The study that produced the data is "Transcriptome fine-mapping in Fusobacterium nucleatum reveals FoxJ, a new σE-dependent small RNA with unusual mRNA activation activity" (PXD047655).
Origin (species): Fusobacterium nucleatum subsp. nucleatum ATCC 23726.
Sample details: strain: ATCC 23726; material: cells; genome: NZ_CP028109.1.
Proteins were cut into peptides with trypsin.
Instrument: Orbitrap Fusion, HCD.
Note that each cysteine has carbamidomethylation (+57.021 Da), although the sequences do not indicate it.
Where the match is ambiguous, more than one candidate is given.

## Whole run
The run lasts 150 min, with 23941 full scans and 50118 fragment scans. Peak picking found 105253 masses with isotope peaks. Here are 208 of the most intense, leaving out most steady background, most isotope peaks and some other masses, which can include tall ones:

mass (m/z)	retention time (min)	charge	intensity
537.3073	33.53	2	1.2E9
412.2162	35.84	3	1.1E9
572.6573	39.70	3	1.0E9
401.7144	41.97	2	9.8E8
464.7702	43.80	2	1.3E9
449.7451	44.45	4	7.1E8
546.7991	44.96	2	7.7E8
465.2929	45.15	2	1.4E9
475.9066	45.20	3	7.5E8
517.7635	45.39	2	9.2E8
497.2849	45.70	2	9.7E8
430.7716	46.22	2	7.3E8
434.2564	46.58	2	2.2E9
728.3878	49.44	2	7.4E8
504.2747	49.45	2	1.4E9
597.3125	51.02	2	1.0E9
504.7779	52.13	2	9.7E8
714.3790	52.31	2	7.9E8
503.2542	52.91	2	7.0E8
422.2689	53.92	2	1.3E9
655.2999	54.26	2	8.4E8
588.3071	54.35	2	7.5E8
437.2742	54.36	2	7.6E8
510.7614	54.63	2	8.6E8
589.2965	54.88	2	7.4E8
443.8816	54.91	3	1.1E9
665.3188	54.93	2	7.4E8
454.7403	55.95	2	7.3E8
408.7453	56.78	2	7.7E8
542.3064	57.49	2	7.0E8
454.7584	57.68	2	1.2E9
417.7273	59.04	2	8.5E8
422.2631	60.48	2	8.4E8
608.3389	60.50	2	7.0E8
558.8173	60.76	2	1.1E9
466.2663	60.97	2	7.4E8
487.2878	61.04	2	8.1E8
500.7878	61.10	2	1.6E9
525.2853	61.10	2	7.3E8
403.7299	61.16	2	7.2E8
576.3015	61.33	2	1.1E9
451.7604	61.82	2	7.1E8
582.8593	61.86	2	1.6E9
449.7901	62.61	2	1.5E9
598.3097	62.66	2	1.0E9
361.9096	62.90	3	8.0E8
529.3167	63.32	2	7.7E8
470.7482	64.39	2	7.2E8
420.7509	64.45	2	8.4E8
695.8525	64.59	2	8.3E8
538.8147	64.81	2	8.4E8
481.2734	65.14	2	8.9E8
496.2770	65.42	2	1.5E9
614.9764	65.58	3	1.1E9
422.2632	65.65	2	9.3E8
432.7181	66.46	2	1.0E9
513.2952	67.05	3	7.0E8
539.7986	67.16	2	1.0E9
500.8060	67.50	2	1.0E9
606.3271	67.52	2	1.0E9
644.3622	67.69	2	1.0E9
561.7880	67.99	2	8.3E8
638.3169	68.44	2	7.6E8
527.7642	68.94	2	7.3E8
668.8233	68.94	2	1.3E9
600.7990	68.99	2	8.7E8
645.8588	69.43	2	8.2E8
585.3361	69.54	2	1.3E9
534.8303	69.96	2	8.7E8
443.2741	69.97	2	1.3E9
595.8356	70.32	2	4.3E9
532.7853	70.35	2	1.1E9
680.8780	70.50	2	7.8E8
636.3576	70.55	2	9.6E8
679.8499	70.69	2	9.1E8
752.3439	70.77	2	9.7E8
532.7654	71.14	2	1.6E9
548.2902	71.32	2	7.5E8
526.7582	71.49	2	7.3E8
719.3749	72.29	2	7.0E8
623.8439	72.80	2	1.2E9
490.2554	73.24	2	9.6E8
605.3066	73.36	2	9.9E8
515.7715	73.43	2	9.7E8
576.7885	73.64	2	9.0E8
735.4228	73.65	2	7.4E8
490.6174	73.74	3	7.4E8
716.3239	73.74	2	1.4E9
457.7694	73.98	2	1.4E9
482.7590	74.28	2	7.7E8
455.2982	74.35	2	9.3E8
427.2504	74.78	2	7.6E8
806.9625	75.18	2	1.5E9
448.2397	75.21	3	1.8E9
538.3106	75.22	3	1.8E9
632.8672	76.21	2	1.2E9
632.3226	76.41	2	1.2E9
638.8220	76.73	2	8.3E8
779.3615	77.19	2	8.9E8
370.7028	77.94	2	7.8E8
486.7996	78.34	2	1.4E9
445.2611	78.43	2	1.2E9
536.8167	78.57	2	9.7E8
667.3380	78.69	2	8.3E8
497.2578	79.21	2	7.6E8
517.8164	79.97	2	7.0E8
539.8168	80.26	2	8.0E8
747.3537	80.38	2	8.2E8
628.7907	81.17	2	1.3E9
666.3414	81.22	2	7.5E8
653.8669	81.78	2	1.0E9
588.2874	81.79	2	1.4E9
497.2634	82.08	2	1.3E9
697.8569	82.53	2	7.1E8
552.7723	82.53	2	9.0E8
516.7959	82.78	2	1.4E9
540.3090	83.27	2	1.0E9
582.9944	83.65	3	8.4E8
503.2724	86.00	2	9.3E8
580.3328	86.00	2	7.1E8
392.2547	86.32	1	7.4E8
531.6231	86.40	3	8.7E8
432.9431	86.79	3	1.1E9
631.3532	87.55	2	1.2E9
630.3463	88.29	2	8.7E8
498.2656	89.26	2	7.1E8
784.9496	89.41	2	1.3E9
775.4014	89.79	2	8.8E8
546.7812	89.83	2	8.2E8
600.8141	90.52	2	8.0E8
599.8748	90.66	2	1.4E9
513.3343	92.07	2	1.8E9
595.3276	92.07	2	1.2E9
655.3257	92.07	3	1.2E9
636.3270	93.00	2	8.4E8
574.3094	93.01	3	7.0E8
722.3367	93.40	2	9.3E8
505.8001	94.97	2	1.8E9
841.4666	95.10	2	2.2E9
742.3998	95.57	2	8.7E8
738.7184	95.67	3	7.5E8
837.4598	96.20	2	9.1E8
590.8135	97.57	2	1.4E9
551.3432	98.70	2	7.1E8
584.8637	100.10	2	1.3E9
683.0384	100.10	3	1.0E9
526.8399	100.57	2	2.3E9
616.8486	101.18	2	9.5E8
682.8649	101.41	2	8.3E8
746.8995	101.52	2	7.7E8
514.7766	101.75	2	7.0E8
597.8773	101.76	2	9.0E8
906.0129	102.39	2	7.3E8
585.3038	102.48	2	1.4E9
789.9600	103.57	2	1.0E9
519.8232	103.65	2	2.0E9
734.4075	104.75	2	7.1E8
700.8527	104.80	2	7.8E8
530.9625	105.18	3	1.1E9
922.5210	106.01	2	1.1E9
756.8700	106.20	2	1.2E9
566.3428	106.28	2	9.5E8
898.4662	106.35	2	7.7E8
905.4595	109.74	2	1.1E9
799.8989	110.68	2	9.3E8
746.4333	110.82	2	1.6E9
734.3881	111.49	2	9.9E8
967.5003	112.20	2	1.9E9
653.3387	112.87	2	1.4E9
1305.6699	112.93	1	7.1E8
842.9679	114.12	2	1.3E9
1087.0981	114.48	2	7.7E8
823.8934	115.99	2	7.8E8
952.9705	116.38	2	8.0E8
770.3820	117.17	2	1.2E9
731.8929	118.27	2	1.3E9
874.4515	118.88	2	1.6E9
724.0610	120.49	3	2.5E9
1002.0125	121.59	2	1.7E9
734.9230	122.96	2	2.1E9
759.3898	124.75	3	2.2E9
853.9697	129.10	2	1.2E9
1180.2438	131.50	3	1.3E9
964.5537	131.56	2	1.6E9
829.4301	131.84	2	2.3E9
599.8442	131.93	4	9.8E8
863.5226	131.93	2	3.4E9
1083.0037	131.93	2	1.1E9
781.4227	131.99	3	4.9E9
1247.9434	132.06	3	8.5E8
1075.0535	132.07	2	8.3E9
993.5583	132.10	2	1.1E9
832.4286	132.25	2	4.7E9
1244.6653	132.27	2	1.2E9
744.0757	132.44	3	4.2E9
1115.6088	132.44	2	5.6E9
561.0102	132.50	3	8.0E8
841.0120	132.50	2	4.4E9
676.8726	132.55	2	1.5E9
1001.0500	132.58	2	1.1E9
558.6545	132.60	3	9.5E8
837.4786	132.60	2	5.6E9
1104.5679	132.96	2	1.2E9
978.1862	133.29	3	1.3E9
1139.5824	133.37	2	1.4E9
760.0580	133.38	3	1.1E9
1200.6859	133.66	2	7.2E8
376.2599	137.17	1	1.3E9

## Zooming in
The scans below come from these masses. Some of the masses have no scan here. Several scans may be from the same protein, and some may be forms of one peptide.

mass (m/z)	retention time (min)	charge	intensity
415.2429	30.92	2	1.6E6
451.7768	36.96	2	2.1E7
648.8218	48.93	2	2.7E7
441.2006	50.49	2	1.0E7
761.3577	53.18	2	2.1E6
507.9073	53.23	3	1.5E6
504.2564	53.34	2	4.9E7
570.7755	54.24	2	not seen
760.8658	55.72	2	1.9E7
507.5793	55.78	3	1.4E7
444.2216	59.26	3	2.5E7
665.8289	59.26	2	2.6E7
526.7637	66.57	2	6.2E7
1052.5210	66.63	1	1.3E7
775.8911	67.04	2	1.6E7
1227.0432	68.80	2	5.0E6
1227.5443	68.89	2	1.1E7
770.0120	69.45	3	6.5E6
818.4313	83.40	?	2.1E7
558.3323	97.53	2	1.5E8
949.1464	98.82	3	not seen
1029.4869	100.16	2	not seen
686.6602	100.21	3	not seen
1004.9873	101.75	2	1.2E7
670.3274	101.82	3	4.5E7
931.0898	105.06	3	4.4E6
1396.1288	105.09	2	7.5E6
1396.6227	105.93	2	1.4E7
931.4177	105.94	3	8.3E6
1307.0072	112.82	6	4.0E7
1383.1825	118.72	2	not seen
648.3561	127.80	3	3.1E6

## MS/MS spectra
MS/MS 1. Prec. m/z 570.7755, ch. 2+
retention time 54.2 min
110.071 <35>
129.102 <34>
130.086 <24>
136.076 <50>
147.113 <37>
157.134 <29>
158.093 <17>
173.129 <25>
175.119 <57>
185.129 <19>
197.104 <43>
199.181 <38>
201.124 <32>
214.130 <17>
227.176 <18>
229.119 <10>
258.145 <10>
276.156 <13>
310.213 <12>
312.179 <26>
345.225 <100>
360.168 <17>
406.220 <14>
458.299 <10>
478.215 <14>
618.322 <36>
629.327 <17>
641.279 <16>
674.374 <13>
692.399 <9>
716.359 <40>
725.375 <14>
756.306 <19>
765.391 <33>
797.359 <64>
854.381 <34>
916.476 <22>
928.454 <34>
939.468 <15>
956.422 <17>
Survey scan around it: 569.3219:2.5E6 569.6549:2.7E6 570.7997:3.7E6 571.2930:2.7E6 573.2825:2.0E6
Fragment matches: 147.113: y1 | 276.156: y2 | 478.215: y4 | 641.279: y5 | 756.306: y6 | 956.422: y8 | 185.129: b2 | 129.102: y1-H2O | 130.086: y1-NH3 | 258.145: y2-H2O | 157.134: a2 | 136.076: Imm-Y
Top candidate: LASLDYSDEK (firm, 99%)
From: Pyruvate synthase (nifJ, D5RDA3)
Likely interfering peptide: GRYFGTDGIR, 2+, precursor 571.29. Ions: 175.119: y1 | 214.130: b2 | 345.225: y3 | 618.322: y6 | 765.391: y7 | 797.359: b7 | 854.381: b8 | 928.454: y8

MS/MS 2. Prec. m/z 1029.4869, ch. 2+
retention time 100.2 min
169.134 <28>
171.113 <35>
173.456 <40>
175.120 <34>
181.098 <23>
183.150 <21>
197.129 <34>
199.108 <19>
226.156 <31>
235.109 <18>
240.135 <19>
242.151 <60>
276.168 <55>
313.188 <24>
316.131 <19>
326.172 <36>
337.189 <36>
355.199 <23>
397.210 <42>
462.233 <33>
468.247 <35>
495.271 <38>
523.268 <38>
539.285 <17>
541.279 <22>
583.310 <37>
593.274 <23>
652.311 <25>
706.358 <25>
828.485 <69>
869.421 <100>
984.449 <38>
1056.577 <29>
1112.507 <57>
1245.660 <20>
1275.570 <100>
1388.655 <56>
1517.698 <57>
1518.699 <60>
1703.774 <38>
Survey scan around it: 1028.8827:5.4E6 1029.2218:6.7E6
Fragment matches: 175.120: y1 | 276.168: y2 | 462.233: y4 | 593.274: y5 | 706.358: y6 | 869.421: y7 | 984.449: y8 | 1112.507: y9 | 1275.570: y10 | 1388.655: y11 | 1517.698: y12 | 1703.774: y13 | 355.199: b3 | 541.279: b4 | 337.189: b3-H2O | 523.268: b4-H2O | 652.311: b5-H2O | 199.108: a2 | 226.156: int(PK) | 316.131: int(WE) | 1518.699: y12 iso1
Top candidate: EPKWELYQDYLMGETR (firm, 99%)
From: Pyruvate synthase (nifJ, D5RDA3)

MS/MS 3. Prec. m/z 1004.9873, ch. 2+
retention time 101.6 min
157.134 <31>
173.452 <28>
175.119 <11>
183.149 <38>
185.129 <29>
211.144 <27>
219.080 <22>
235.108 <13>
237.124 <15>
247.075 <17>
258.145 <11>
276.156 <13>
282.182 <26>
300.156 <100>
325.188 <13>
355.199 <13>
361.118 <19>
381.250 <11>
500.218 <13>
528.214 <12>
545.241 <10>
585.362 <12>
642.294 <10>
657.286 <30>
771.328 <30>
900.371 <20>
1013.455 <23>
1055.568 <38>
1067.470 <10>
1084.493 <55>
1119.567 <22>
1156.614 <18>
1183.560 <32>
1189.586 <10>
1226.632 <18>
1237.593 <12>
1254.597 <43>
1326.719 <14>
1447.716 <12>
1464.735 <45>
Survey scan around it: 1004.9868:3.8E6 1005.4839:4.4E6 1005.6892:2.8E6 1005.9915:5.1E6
Fragment matches: 276.156: y2 | 657.286: y5 | 771.328: y6 | 900.371: y7 | 1013.455: y8 | 1084.493: y9 | 1183.560: y10 | 1254.597: y11 | 1464.735: y13 | 185.129: b2 | 300.156: b3 | 545.241: b5 | 642.294: b6 | 258.145: y2-H2O | 1067.470: y9-NH3 | 1447.716: y13-NH3 | 528.214: b5-NH3 | 157.134: a2 | 183.149: int(PI-CO) | 211.144: int(PI) | 219.080: int(DM-CO) | 247.075: int(DM) | 282.182: int(PIA) | 325.188: int(NPI) | 361.118: int(DMN) | 381.250: int(PIAV)
Top candidate: ALDMNPIAVALENHEDEK (firm, 99%)
From: Pyruvate synthase (nifJ, D5RDA3)

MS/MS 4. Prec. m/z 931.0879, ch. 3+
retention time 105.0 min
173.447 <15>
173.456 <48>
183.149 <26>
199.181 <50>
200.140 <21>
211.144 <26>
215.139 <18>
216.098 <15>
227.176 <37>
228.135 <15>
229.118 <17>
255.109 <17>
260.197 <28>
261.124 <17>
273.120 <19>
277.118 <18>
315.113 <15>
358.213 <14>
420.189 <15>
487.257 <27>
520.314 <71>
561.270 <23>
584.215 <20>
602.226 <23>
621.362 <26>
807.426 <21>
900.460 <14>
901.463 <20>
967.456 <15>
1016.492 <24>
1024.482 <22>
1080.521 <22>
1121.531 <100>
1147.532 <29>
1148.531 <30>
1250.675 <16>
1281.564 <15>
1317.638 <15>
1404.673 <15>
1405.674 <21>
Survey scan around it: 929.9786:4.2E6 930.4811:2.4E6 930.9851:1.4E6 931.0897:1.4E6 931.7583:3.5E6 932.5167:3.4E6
Fragment matches: 260.197: y2 | 520.314: y4 | 621.362: y5 | 807.426: y7 | 967.456: y8 | 1024.482: y9 | 561.270: y10²⁺ | 1281.564: y11 | 273.120: b3 | 420.189: b4 | 1121.531: b10 | 255.109: b3-H2O | 315.113: int(CPG) | 358.213: int(PLF) | 487.257: int(PLFE) | 602.226: int(PGCGET)
Top candidate: GSQFSQPLFEFNGACPGCGETPYLK (good, 90%)
From: Pyruvate synthase (nifJ, D5RDA3)

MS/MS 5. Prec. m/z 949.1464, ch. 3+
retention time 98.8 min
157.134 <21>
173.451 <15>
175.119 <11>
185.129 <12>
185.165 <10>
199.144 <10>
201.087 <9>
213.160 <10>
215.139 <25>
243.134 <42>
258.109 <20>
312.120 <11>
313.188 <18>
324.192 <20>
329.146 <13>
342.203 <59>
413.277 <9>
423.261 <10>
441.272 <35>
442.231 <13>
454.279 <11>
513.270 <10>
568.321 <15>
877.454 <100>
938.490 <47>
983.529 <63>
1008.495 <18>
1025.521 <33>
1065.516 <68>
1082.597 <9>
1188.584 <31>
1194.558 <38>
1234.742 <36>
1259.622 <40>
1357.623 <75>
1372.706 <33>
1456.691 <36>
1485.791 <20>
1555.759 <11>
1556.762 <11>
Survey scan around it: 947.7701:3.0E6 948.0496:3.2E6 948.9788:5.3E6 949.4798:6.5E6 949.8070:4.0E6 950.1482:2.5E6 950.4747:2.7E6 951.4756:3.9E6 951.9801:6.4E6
Fragment matches: 454.279: y4 | 568.321: y5 | 938.490: y8 | 1025.521: y9 | 1188.584: y10 | 1259.622: y11 | 1372.706: y12 | 1485.791: y13 | 185.129: b2 | 313.188: b3 | 442.231: b4 | 513.270: b5 | 1008.495: y9-NH3 | 1456.691: b14-NH3 | 157.134: a2 | 329.146: int(QEA)
Top candidate: AIQEAESYNGPSIIIAYSPCINHGIK (good, 90%)
From: Pyruvate synthase (nifJ, D5RDA3)
Likely interfering peptide: EIVVVYEGMPSYGGLAGR, 2+, precursor 948.98. Ions: 175.119: y1 | 243.134: b2 | 342.203: b3 | 441.272: b4 | 877.454: y9 | 1065.516: y11 | 1194.558: y12 | 1357.623: y13 | 1555.759: y15

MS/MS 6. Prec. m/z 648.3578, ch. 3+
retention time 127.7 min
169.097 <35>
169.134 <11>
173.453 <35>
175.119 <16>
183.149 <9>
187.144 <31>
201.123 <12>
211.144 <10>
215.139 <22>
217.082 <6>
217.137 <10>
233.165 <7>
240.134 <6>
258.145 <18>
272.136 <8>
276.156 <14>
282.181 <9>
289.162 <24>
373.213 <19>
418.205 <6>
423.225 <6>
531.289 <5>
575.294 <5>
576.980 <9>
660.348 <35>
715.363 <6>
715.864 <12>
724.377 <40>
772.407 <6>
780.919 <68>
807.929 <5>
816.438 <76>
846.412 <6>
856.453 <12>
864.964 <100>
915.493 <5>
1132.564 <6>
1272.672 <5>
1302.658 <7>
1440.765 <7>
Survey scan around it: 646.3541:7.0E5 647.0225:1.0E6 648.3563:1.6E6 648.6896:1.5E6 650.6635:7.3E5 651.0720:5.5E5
Fragment matches: 175.119: y1 | 289.162: y2 | 418.205: y3 | 531.289: y4 | 846.412: y6 | 575.294: y8²⁺ | 660.348: y10²⁺ | 724.377: y11²⁺ | 780.919: y12²⁺ | 816.438: y13²⁺ | 864.964: y14²⁺ | 576.980: y14³⁺ | 915.493: y15²⁺ | 215.139: b2 | 272.136: y2-NH3 | 1132.564: y8-NH3 | 1302.658: y10-NH3 | 715.864: y11-NH3²⁺ | 772.407: y12-NH3²⁺ | 807.929: y13-NH3²⁺ | 856.453: y14-NH3²⁺ | 187.144: a2 | 169.097: int(PA) | 282.181: int(PAL)
Top candidate: ITPALQGLFREWIENR (firm, 99%)
From: Pyruvate synthase (nifJ, D5RDA3)

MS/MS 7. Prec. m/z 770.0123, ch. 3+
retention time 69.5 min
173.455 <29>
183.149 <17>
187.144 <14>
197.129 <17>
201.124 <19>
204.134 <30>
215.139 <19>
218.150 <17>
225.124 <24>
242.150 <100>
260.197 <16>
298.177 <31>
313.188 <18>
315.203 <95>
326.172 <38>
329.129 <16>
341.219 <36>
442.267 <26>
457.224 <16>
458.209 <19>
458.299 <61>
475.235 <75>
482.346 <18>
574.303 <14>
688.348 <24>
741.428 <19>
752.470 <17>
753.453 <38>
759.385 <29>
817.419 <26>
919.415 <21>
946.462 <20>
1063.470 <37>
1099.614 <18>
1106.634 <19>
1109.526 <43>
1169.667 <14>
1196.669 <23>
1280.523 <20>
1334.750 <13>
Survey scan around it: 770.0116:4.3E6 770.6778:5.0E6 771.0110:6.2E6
Fragment matches: 218.150: y2 | 315.203: y3 | 475.235: y4 | 574.303: y5 | 688.348: y6 | 759.385: y7 | 919.415: y8 | 1063.470: y10 | 1280.523: y12 | 242.150: b2 | 341.219: b3 | 442.267: b4 | 201.124: y2-NH3 | 298.177: y3-NH3 | 457.224: y4-H2O | 458.209: y4-NH3 | 225.124: b2-NH3 | 326.172: int(PLD) | 329.129: int(CPA)
Top candidate: IQVTPLDCTGCGSCANVCPAK (firm, 99%)
From: Pyruvate synthase (nifJ, D5RDA3)

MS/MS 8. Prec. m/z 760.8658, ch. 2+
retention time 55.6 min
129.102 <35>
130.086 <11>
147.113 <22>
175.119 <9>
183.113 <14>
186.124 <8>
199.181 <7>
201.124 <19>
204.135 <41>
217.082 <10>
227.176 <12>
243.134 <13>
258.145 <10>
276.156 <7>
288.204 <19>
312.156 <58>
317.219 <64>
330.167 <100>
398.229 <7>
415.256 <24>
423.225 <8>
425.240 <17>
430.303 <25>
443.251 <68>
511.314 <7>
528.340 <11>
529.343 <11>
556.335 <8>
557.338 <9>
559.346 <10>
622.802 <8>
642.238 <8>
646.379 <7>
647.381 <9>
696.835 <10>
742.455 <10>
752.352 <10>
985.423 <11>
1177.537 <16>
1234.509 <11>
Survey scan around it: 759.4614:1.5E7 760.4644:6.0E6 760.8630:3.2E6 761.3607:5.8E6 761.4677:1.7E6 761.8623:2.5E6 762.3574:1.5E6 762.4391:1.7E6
Fragment matches: 147.113: y1 | 276.156: y2 | 423.225: y3 | 1177.537: y10 | 985.423: b9 | 129.102: y1-H2O | 130.086: y1-NH3 | 258.145: y2-H2O | 752.352: parent-NH3²⁺
Top candidate: KTNPDEANDLFEK (good, 90%)
From: Pyruvate synthase (nifJ, D5RDA3)

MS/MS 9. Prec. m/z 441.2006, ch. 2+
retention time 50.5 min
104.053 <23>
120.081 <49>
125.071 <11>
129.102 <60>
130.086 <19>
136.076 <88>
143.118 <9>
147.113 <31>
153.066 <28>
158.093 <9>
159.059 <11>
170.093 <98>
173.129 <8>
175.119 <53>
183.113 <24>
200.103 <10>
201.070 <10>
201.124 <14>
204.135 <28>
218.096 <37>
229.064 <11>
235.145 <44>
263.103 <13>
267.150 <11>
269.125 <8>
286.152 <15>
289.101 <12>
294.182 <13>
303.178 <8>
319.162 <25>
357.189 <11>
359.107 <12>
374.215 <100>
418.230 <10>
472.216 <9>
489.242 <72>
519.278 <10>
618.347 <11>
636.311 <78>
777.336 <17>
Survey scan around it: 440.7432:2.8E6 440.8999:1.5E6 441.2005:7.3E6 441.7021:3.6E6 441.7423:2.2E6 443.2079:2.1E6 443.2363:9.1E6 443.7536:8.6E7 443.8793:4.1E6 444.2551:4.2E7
Fragment matches: 175.119: y1 | 303.178: y2 | 374.215: y3 | 489.242: y4 | 636.311: y5 | 158.093: y1-NH3 | 286.152: y2-NH3 | 357.189: y3-NH3 | 472.216: y4-NH3 | 229.064: b2-NH3 | 218.096: a2 | 200.103: int(AQ) | 263.103: int(FD) | 104.053: Imm-M | 120.081: Imm-F
Top candidate: NMFDAQR (firm, 99%)
From: Pyruvate synthase (nifJ, D5RDA3)

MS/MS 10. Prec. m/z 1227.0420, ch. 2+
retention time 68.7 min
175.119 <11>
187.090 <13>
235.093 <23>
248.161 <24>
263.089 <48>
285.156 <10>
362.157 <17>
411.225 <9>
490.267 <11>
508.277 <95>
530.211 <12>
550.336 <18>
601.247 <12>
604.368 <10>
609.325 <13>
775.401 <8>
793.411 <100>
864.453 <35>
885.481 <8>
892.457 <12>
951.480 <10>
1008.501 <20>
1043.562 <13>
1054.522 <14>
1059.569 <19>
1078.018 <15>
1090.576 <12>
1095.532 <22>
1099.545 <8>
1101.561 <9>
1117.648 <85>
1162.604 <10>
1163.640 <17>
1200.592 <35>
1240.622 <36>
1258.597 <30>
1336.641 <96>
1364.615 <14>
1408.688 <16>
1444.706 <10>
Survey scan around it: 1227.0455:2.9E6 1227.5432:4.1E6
Fragment matches: 248.161: y2 | 411.225: y3 | 508.277: y4 | 609.325: y5 | 793.411: y7 | 864.453: y8 | 951.480: y9 | 1008.501: y10 | 1095.532: y11 | 1258.597: y12 | 1444.706: y14 | 263.089: b2 | 362.157: b3 | 490.267: y4-H2O | 775.401: y7-H2O | 530.211: b5-NH3 | 601.247: b6-NH3 | 235.093: a2 | 285.156: int(VAN)
Top candidate: MMVANASGCSSVYSGSAPSTPYTK (firm, 99%)
From: Pyruvate synthase (nifJ, D5RDA3)

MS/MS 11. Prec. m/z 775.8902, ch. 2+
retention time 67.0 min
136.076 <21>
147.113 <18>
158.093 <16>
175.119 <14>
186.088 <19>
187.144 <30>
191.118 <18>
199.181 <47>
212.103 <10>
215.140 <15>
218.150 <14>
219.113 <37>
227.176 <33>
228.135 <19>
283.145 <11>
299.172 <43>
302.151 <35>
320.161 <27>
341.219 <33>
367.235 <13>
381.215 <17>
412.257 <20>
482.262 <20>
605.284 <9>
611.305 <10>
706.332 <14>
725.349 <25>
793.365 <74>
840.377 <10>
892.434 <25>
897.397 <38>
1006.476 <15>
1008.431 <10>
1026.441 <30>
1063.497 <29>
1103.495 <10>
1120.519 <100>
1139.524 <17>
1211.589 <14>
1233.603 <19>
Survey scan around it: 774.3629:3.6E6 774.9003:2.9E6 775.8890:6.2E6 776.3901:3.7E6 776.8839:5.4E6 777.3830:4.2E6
Fragment matches: 147.113: y1 | 218.150: y2 | 381.215: y3 | 482.262: y4 | 611.305: y5 | 725.349: y6 | 840.377: y7 | 897.397: y8 | 1026.441: y9 | 1139.524: y10 | 227.176: b2 | 341.219: b3 | 412.257: b4 | 1008.431: y9-H2O | 199.181: a2 | 299.172: int(LNA) | 136.076: Imm-Y
Top candidate: ILNALEGN(deam)NETYAK (good, 95%); ILNALEGNN(deam)ETYAK (speculative, 5%)
Localization is not certain.
From: Pyruvate synthase (nifJ, D5RDA3)

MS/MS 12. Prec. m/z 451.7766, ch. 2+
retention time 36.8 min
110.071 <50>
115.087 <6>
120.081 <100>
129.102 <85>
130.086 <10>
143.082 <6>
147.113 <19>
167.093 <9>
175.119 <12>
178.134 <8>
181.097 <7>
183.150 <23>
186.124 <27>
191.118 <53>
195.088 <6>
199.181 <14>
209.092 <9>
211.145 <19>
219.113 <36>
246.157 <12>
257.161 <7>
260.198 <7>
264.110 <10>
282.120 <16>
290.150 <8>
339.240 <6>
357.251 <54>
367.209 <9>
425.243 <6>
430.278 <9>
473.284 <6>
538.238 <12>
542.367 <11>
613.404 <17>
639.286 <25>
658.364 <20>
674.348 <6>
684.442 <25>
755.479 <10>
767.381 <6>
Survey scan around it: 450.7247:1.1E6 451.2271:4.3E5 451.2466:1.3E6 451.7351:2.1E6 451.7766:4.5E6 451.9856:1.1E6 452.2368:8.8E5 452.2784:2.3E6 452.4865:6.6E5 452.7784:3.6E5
Fragment matches: 147.113: y1 | 260.198: y2 | 357.251: y3 | 542.367: y5 | 613.404: y6 | 684.442: y7 | 755.479: y8 | 219.113: b2 | 290.150: b3 | 129.102: y1-H2O | 130.086: y1-NH3 | 339.240: y3-H2O | 191.118: a2 | 115.087: int(AA-CO) | 143.082: int(AA) | 183.150: int(PL-CO) | 186.124: int(GK) | 211.145: int(PL) | 257.161: int(AGK) | 120.081: Imm-F
Top candidate: FAAAGKPLK (firm, 99%)
From: Pyruvate synthase (nifJ, D5RDA3)

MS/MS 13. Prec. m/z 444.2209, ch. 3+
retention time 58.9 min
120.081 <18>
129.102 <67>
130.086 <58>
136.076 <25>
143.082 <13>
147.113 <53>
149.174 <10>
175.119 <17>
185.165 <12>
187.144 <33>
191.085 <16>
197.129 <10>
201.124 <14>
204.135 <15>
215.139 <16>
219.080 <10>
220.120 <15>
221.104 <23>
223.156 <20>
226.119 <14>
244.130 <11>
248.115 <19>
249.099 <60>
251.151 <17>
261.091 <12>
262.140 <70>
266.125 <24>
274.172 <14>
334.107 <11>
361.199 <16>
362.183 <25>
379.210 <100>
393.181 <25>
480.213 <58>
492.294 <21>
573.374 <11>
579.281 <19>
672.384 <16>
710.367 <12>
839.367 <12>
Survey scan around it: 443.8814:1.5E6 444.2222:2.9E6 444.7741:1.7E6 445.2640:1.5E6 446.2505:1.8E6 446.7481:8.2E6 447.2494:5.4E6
Fragment matches: 147.113: y1 | 262.140: y2 | 393.181: y3 | 480.213: y4 | 579.281: y5 | 839.367: y7 | 379.210: b3 | 492.294: b4 | 129.102: y1-H2O | 130.086: y1-NH3 | 244.130: y2-H2O | 361.199: b3-H2O | 362.183: b3-NH3 | 191.085: int(SM-CO) | 219.080: int(SM) | 223.156: int(HI-CO) | 251.151: int(HI) | 261.091: int(ME) | 266.125: int(QH) | 334.107: int(SMD)
Top candidate: IQHIMEVSMDK (firm, 98%)
From: Pyruvate synthase (nifJ, D5RDA3)

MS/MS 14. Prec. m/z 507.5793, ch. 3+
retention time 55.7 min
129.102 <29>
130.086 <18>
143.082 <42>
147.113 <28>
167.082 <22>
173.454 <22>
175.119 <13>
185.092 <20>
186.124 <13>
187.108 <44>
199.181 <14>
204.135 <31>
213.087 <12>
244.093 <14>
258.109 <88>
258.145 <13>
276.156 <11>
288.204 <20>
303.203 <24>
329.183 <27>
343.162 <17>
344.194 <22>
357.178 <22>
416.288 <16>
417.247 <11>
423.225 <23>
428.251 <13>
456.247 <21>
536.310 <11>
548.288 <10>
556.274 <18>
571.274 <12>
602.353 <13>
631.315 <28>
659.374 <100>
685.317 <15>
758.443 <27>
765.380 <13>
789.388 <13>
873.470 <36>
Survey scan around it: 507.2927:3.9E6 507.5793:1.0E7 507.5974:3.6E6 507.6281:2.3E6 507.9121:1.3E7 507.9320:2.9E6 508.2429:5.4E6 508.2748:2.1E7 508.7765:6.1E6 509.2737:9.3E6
Same neutral mass as scan 8, in a different charge state and at about the same time. The peaks in common include scan 8's y1, y2 and y3.
Fragment matches: 147.113: y1 | 276.156: y2 | 423.225: y3 | 536.310: y4 | 765.380: y6 | 344.194: b3 | 556.274: b5 | 685.317: b6 | 343.162: b6²⁺ | 129.102: y1-H2O | 130.086: y1-NH3 | 258.145: y2-H2O
Top candidate: KTNPDEANDLFEK (firm, 99%)
From: Pyruvate synthase (nifJ, D5RDA3)

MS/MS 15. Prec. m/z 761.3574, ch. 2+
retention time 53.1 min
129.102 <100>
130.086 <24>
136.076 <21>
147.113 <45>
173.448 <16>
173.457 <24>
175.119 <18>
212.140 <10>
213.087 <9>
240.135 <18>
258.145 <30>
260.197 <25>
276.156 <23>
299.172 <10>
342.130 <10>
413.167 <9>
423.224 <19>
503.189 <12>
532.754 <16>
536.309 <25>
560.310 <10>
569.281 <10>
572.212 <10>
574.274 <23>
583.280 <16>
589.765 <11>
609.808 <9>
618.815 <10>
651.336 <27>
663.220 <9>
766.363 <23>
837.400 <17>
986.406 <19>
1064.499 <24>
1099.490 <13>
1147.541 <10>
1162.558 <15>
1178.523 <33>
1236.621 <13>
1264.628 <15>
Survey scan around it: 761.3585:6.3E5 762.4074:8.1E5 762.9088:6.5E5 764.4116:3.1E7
Against scan 8, the neutral mass is about 0.98 Da heavier. The peaks in common include that scan's y1, y2 and y3. Moved by the same mass: that scan's b9 to 986.406, y10 to 1178.523.
Fragment matches: 147.113: y1 | 276.156: y2 | 423.224: y3 | 536.309: y4 | 651.336: y5 | 766.363: y6 | 837.400: y7 | 1178.523: y10 | 589.765: y10²⁺ | 986.406: b9 | 1099.490: b10 | 129.102: y1-H2O | 130.086: y1-NH3 | 258.145: y2-H2O | 212.140: b2-H2O | 213.087: int(PD) | 342.130: int(PDE) | 413.167: int(PDEA)
Top candidate: KTNPDEAN(deam)DLFEK (firm, 99%)
From: Pyruvate synthase (nifJ, D5RDA3)

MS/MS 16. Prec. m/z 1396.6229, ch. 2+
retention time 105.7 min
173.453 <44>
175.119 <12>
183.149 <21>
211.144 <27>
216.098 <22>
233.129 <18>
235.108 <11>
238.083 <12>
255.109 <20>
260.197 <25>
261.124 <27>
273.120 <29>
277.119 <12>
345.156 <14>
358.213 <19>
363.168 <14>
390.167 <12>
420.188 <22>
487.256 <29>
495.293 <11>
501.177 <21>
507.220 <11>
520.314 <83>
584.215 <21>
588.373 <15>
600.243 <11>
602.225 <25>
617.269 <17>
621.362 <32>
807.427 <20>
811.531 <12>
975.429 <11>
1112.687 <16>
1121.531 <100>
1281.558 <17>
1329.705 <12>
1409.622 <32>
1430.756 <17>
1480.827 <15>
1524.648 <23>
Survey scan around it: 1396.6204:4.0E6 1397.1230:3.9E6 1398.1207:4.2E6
Compared with scan 4, the neutral mass is about 0.99 Da heavier. Shared peaks include that scan's b3, b4, b10, y2, y4, y5, y7 and y11.
Fragment matches: 260.197: y2 | 520.314: y4 | 621.362: y5 | 807.427: y7 | 1281.558: y11 | 1409.622: y13 | 1524.648: y14 | 273.120: b3 | 420.188: b4 | 507.220: b5 | 1121.531: b10 | 255.109: b3-H2O | 617.269: b6-H2O | 183.149: int(PL-CO) | 211.144: int(PL) | 216.098: int(SQ) | 233.129: int(PY-CO) | 235.108: int(FS) | 261.124: int(PY) | 277.119: int(FE) | 345.156: int(SQF-H2O) | 358.213: int(PLF) | 363.168: int(SQF) | 487.256: int(PLFE) | 501.177: int(PGCGE) | 602.225: int(PGCGET)
Top candidate: GSQFSQPLFEFN(deam)GACPGCGETPYLK (good, 90%)
From: Pyruvate synthase (nifJ, D5RDA3)

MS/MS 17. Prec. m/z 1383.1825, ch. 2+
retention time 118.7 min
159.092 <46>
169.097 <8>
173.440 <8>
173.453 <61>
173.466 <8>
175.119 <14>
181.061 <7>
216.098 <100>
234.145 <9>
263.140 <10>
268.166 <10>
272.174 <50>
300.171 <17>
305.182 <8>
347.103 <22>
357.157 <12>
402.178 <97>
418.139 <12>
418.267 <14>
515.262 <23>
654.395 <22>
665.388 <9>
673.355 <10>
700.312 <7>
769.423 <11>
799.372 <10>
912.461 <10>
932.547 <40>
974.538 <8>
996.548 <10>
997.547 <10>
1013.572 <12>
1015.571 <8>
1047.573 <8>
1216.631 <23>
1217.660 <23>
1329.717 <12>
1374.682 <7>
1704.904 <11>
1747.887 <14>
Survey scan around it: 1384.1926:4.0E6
Fragment matches: 234.145: y2 | 305.182: y3 | 418.267: y4 | 654.395: y6 | 769.423: y7 | 996.548: y10 | 1216.631: y12 | 1329.717: y13 | 216.098: b2 | 402.178: b3 | 515.262: b4 | 272.174: int(WI-CO) | 300.171: int(WI) | 159.092: Imm-W | 997.547: y10 iso1
Top candidate: SQWIVGGDGWAYDIGYGGLDHVLASK selected as M+1 (good, 90%)
From: Pyruvate synthase (nifJ, D5RDA3)

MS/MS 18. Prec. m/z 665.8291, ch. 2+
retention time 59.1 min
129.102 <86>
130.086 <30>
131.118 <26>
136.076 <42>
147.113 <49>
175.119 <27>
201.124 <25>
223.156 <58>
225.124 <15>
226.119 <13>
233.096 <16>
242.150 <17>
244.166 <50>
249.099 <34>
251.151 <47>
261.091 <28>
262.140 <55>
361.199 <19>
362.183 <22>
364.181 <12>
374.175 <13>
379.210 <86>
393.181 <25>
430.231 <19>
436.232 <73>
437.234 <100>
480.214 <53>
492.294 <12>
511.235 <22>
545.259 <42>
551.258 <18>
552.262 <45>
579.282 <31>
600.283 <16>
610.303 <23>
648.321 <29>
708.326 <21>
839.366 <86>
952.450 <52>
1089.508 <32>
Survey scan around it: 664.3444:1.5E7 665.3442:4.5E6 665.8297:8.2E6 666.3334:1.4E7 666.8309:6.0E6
The same neutral mass as scan 13, at another charge and at about the same time. Recurring here: scan 13's b3, b4, y1, y2, y3, y4, y5 and y7.
Fragment matches: 147.113: y1 | 262.140: y2 | 393.181: y3 | 480.214: y4 | 579.282: y5 | 708.326: y6 | 839.366: y7 | 952.450: y8 | 1089.508: y9 | 545.259: y9²⁺ | 242.150: b2 | 379.210: b3 | 492.294: b4 | 129.102: y1-H2O | 130.086: y1-NH3 | 600.283: y10-H2O²⁺ | 225.124: b2-NH3 | 361.199: b3-H2O | 362.183: b3-NH3 | 223.156: int(HI-CO) | 233.096: int(ME-CO) | 251.151: int(HI) | 261.091: int(ME) | 374.175: int(IME) | 511.235: int(HIME)
Top candidate: IQHIMEVSMDK (firm, 99%)
From: Pyruvate synthase (nifJ, D5RDA3)

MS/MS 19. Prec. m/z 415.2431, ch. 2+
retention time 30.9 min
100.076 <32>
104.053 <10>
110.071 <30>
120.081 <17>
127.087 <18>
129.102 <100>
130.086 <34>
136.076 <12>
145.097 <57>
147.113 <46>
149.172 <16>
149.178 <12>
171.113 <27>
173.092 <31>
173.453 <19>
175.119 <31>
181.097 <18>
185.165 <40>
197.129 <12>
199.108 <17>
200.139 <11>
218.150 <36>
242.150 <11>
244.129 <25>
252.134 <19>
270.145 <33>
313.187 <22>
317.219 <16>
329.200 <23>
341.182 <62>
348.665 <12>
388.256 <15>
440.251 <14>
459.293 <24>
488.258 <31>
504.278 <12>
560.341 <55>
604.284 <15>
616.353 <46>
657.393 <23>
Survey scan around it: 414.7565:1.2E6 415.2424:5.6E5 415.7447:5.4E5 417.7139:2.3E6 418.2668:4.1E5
Fragment matches: 147.113: y1 | 218.150: y2 | 317.219: y3 | 388.256: y4 | 459.293: y5 | 560.341: y6 | 657.393: y7 | 329.200: y7²⁺ | 173.092: b2 | 270.145: b3 | 129.102: y1-H2O | 130.086: y1-NH3 | 200.139: y2-H2O | 252.134: b3-H2O | 145.097: a2 | 242.150: a3 | 244.129: int(TAA) | 313.187: int(AAVA) | 341.182: int(PTAA) | 440.251: int(PTAAV)
Top candidate: ATPTAAVAK (firm, 99%)
From: Pyruvate synthase (nifJ, D5RDA3)

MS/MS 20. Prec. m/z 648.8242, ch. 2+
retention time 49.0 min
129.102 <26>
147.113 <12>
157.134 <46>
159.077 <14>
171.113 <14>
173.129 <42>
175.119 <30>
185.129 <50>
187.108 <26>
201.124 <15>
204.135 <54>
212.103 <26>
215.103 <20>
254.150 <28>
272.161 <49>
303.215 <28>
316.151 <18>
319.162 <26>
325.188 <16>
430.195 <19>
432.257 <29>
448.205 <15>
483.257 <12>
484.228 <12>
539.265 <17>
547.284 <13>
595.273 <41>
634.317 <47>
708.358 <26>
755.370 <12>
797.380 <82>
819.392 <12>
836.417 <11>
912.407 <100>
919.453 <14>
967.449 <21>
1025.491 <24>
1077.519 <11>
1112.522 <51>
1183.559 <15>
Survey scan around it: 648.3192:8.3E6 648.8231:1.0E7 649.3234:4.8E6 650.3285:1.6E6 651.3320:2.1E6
Compared with scan 1, this peptide measures about 156.10 Da heavier. Shared peaks include that scan's b2. Moved by the same mass: scan 1's y1 to 303.215 (y2 here), y2 to 432.257 (y3 here), y4 to 634.317 (y5 here), y5 to 797.380 (y6 here), y6 to 912.407 (y7 here).
Fragment matches: 175.119: y1 | 303.215: y2 | 432.257: y3 | 547.284: y4 | 634.317: y5 | 797.380: y6 | 912.407: y7 | 1025.491: y8 | 1112.522: y9 | 1183.559: y10 | 185.129: b2 | 272.161: b3 | 254.150: b3-H2O | 157.134: a2 | 159.077: int(AS) | 173.129: int(SL-CO) | 201.124: int(SL) | 316.151: int(SLD)
Top candidate: LASLDYSDEKR (firm, 99%)
From: Pyruvate synthase (nifJ, D5RDA3)

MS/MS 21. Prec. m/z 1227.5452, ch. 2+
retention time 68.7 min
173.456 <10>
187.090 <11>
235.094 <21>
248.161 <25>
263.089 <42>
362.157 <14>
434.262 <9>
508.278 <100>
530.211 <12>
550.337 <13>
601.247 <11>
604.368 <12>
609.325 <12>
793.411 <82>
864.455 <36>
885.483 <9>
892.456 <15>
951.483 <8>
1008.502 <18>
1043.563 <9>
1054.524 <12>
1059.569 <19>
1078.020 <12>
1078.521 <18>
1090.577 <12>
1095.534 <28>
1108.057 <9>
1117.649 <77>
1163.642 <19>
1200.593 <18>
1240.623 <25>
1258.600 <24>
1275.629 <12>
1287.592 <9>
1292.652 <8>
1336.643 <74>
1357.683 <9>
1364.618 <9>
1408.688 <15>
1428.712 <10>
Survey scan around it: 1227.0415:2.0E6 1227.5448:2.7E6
Fragment matches: 248.161: y2 | 508.278: y4 | 609.325: y5 | 793.411: y7 | 864.455: y8 | 951.483: y9 | 1008.502: y10 | 1095.534: y11 | 1258.600: y12 | 263.089: b2 | 362.157: b3 | 530.211: b5-NH3 | 601.247: b6-NH3 | 235.094: a2
Top candidate: MMVANASGCSSVYSGSAPSTPYTK selected as M+1 (firm, 98%)
From: Pyruvate synthase (nifJ, D5RDA3)

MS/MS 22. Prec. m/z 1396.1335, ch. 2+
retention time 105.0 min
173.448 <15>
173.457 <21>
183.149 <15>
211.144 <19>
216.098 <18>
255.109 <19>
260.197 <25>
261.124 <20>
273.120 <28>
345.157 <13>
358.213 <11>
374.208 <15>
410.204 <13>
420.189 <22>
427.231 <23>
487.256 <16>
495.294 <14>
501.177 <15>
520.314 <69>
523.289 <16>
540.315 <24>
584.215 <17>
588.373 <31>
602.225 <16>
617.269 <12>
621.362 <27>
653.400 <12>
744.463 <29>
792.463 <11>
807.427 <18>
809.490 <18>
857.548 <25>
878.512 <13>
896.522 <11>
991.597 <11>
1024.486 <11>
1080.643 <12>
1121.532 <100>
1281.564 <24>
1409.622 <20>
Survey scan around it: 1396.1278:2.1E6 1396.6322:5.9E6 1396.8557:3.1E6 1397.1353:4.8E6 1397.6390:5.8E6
The same neutral mass as scan 4, in a different charge state and at about the same time. Shared peaks include that scan's b4, b10, y2, y4, y5, y7, y9 and y11.
Fragment matches: 260.197: y2 | 520.314: y4 | 621.362: y5 | 807.427: y7 | 1024.486: y9 | 1281.564: y11 | 1409.622: y13 | 273.120: b3 | 420.189: b4 | 1121.532: b10 | 255.109: b3-H2O | 617.269: b6-H2O | 183.149: int(PL-CO) | 211.144: int(PL) | 216.098: int(SQ) | 261.124: int(PY) | 358.213: int(PLF) | 374.208: int(PYL) | 487.256: int(PLFE) | 501.177: int(PGCGE) | 602.225: int(PGCGET)
Top candidate: GSQFSQPLFEFNGACPGCGETPYLK (good, 90%)
From: Pyruvate synthase (nifJ, D5RDA3)

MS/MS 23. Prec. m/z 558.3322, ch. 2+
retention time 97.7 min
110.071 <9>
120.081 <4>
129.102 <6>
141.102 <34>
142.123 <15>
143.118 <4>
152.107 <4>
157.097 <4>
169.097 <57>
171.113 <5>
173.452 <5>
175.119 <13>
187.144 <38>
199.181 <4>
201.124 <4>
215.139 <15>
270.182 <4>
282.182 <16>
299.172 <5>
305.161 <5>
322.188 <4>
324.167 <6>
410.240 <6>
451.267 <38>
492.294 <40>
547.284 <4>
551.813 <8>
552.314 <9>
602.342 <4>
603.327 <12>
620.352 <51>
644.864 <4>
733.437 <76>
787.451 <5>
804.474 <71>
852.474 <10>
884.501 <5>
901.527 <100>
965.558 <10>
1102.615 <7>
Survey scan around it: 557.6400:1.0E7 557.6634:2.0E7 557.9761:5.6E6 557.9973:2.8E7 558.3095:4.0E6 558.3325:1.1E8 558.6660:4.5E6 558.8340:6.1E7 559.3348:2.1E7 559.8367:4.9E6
Compared with scan 6, this peptide measures about 827.40 Da lighter. Shared peaks include that scan's b2 and y1. Shifted by that mass, divided by the ion's charge: that scan's y14²⁺ to 451.267 (y8²⁺ here).
Fragment matches: 175.119: y1 | 322.188: y2 | 492.294: y4 | 620.352: y5 | 733.437: y6 | 804.474: y7 | 901.527: y8 | 451.267: y8²⁺ | 215.139: b2 | 305.161: y2-NH3 | 603.327: y5-NH3 | 787.451: y7-NH3 | 884.501: y8-NH3 | 187.144: a2 | 141.102: int(PA-CO) | 143.118: int(GL-CO) | 169.097: int(PA) | 171.113: int(GL) | 282.182: int(PAL) | 299.172: int(LQG) | 410.240: int(PALQ) | 120.081: Imm-F
Top candidate: ITPALQGLFR (firm, 99%)
From: Pyruvate synthase (nifJ, D5RDA3)

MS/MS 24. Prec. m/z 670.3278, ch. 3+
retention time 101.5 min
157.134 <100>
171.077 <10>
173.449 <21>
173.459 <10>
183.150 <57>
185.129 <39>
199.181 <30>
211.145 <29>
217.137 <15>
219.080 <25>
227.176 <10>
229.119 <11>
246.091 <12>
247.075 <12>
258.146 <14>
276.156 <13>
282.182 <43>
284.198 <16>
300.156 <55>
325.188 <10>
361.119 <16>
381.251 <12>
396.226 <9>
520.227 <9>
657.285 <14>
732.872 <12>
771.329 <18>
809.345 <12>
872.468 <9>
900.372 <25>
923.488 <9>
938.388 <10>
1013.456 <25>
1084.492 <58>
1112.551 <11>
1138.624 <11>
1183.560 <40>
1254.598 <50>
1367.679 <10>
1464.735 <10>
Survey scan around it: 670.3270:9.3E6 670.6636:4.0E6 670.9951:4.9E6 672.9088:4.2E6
Same neutral mass as scan 3, in a different charge state and at about the same time. Shared peaks include scan 3's y5, y6, y7, y8, y9, y10, y11 and y13.
Fragment matches: 276.156: y2 | 520.227: y4 | 657.285: y5 | 771.329: y6 | 900.372: y7 | 1013.456: y8 | 1084.492: y9 | 1183.560: y10 | 1254.598: y11 | 1367.679: y12 | 1464.735: y13 | 732.872: y13²⁺ | 185.129: b2 | 300.156: b3 | 258.146: y2-H2O | 157.134: a2 | 183.150: int(PI-CO) | 211.145: int(PI) | 219.080: int(DM-CO) | 229.119: int(LD) | 246.091: int(MN) | 247.075: int(DM) | 282.182: int(PIA) | 284.198: int(IAV) | 325.188: int(NPI) | 361.119: int(DMN) | 381.251: int(PIAV) | 396.226: int(NPIA)
Top candidate: ALDMNPIAVALENHEDEK (firm, 99%)
From: Pyruvate synthase (nifJ, D5RDA3)

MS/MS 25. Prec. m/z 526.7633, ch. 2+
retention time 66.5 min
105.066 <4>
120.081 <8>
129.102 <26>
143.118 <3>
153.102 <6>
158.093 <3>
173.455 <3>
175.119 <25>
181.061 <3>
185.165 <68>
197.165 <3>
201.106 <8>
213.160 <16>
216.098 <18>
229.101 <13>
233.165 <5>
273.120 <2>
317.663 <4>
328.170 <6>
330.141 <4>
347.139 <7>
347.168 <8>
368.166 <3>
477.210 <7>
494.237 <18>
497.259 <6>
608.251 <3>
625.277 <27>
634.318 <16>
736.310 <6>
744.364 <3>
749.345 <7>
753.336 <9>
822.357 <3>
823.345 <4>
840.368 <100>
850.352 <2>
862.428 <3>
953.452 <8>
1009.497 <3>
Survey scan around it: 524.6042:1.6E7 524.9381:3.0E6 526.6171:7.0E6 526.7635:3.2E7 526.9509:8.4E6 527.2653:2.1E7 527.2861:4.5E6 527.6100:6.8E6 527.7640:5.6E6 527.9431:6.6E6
Fragment matches: 175.119: y1 | 347.168: y3 | 494.237: y4 | 625.277: y5 | 753.336: y6 | 840.368: y7 | 953.452: y8 | 213.160: b2 | 158.093: y1-NH3 | 273.120: y2-NH3 | 330.141: y3-NH3 | 477.210: y4-NH3 | 608.251: y5-NH3 | 736.310: y6-NH3 | 368.166: y6-H2O²⁺ | 822.357: y7-H2O | 823.345: y7-NH3 | 185.165: a2 | 216.098: int(SQ) | 347.139: int(SQM) | 120.081: Imm-F
Top candidate: VISQMFGDR (firm, 99%)
From: Pyruvate synthase (nifJ, D5RDA3)

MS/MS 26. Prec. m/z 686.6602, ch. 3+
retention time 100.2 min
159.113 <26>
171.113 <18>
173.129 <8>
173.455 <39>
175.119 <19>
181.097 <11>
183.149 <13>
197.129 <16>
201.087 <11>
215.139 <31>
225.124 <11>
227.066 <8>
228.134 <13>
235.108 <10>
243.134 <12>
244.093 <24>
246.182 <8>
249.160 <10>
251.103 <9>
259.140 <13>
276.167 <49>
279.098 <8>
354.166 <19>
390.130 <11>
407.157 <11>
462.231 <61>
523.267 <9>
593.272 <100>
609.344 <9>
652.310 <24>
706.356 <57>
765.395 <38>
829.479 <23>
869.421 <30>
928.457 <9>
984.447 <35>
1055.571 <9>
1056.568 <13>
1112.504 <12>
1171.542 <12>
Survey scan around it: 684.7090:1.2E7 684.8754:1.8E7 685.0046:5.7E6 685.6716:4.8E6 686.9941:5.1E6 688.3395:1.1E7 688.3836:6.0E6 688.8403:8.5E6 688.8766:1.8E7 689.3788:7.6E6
The same neutral mass as scan 2, in a different charge state and at about the same time. Recurring here: that scan's y1, y2, y4, y5, y6, y7, y8 and y9.
Fragment matches: 175.119: y1 | 276.167: y2 | 462.231: y4 | 593.272: y5 | 706.356: y6 | 869.421: y7 | 984.447: y8 | 1112.504: y9 | 259.140: y2-NH3 | 523.267: b4-H2O | 652.310: b5-H2O | 765.395: b6-H2O | 928.457: b7-H2O | 1171.542: b9-H2O | 215.139: int(EL-CO) | 225.124: int(EL-H2O) | 243.134: int(EL) | 244.093: int(QD) | 251.103: int(DY-CO) | 279.098: int(DY) | 407.157: int(YQD)
Top candidate: EPKWELYQDYLMGETR (firm, 99%)
From: Pyruvate synthase (nifJ, D5RDA3)

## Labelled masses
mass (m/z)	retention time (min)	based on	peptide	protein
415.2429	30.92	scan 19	ATPTAAVAK	nifJ
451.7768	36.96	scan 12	FAAAGKPLK	nifJ
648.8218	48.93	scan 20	LASLDYSDEKR	nifJ
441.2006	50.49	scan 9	NMFDAQR	nifJ
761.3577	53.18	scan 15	KTNPDEAN(deam)DLFEK	nifJ
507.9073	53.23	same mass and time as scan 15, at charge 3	KTNPDEAN(deam)DLFEK	nifJ
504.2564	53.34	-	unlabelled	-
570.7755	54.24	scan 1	LASLDYSDEK	nifJ
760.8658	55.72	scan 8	KTNPDEANDLFEK	nifJ
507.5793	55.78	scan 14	KTNPDEANDLFEK	nifJ
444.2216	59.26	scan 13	IQHIMEVSMDK	nifJ
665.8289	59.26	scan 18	IQHIMEVSMDK	nifJ
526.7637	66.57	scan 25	VISQMFGDR	nifJ
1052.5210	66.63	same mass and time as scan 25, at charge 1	VISQMFGDR	nifJ
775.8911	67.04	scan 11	ILNALEGN(deam)NETYAK (site uncertain)	nifJ
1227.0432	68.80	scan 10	MMVANASGCSSVYSGSAPSTPYTK	nifJ
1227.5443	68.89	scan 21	MMVANASGCSSVYSGSAPSTPYTK selected as M+1	nifJ
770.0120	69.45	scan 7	IQVTPLDCTGCGSCANVCPAK	nifJ
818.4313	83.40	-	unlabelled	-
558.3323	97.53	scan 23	ITPALQGLFR	nifJ
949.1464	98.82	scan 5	AIQEAESYNGPSIIIAYSPCINHGIK	nifJ
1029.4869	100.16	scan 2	EPKWELYQDYLMGETR	nifJ
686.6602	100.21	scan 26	EPKWELYQDYLMGETR	nifJ
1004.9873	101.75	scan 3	ALDMNPIAVALENHEDEK	nifJ
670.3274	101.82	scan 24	ALDMNPIAVALENHEDEK	nifJ
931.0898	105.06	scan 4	GSQFSQPLFEFNGACPGCGETPYLK	nifJ
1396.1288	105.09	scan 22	GSQFSQPLFEFNGACPGCGETPYLK	nifJ
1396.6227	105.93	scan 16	GSQFSQPLFEFN(deam)GACPGCGETPYLK	nifJ
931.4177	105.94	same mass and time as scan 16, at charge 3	GSQFSQPLFEFN(deam)GACPGCGETPYLK	nifJ
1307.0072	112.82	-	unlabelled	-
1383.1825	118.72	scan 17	SQWIVGGDGWAYDIGYGGLDHVLASK selected as M+1	nifJ
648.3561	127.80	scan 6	ITPALQGLFREWIENR	nifJ

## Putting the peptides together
- Scans 1, 2, 3, 4, 5, 6, 7, 8, 9, 10, 11, 12, 13, 14, 15, 16, 17, 18, 19, 20, 21, 22, 23, 24, 25 and 26: 18 peptides of Pyruvate synthase (nifJ, D5RDA3). These scans cover residues 752-790, 812-869, 904-930, 943-956, 969-994, 1017-1034, 1065-1090, 1132-1147, 1153-1172 and 1180-1190 of its 1190 residues.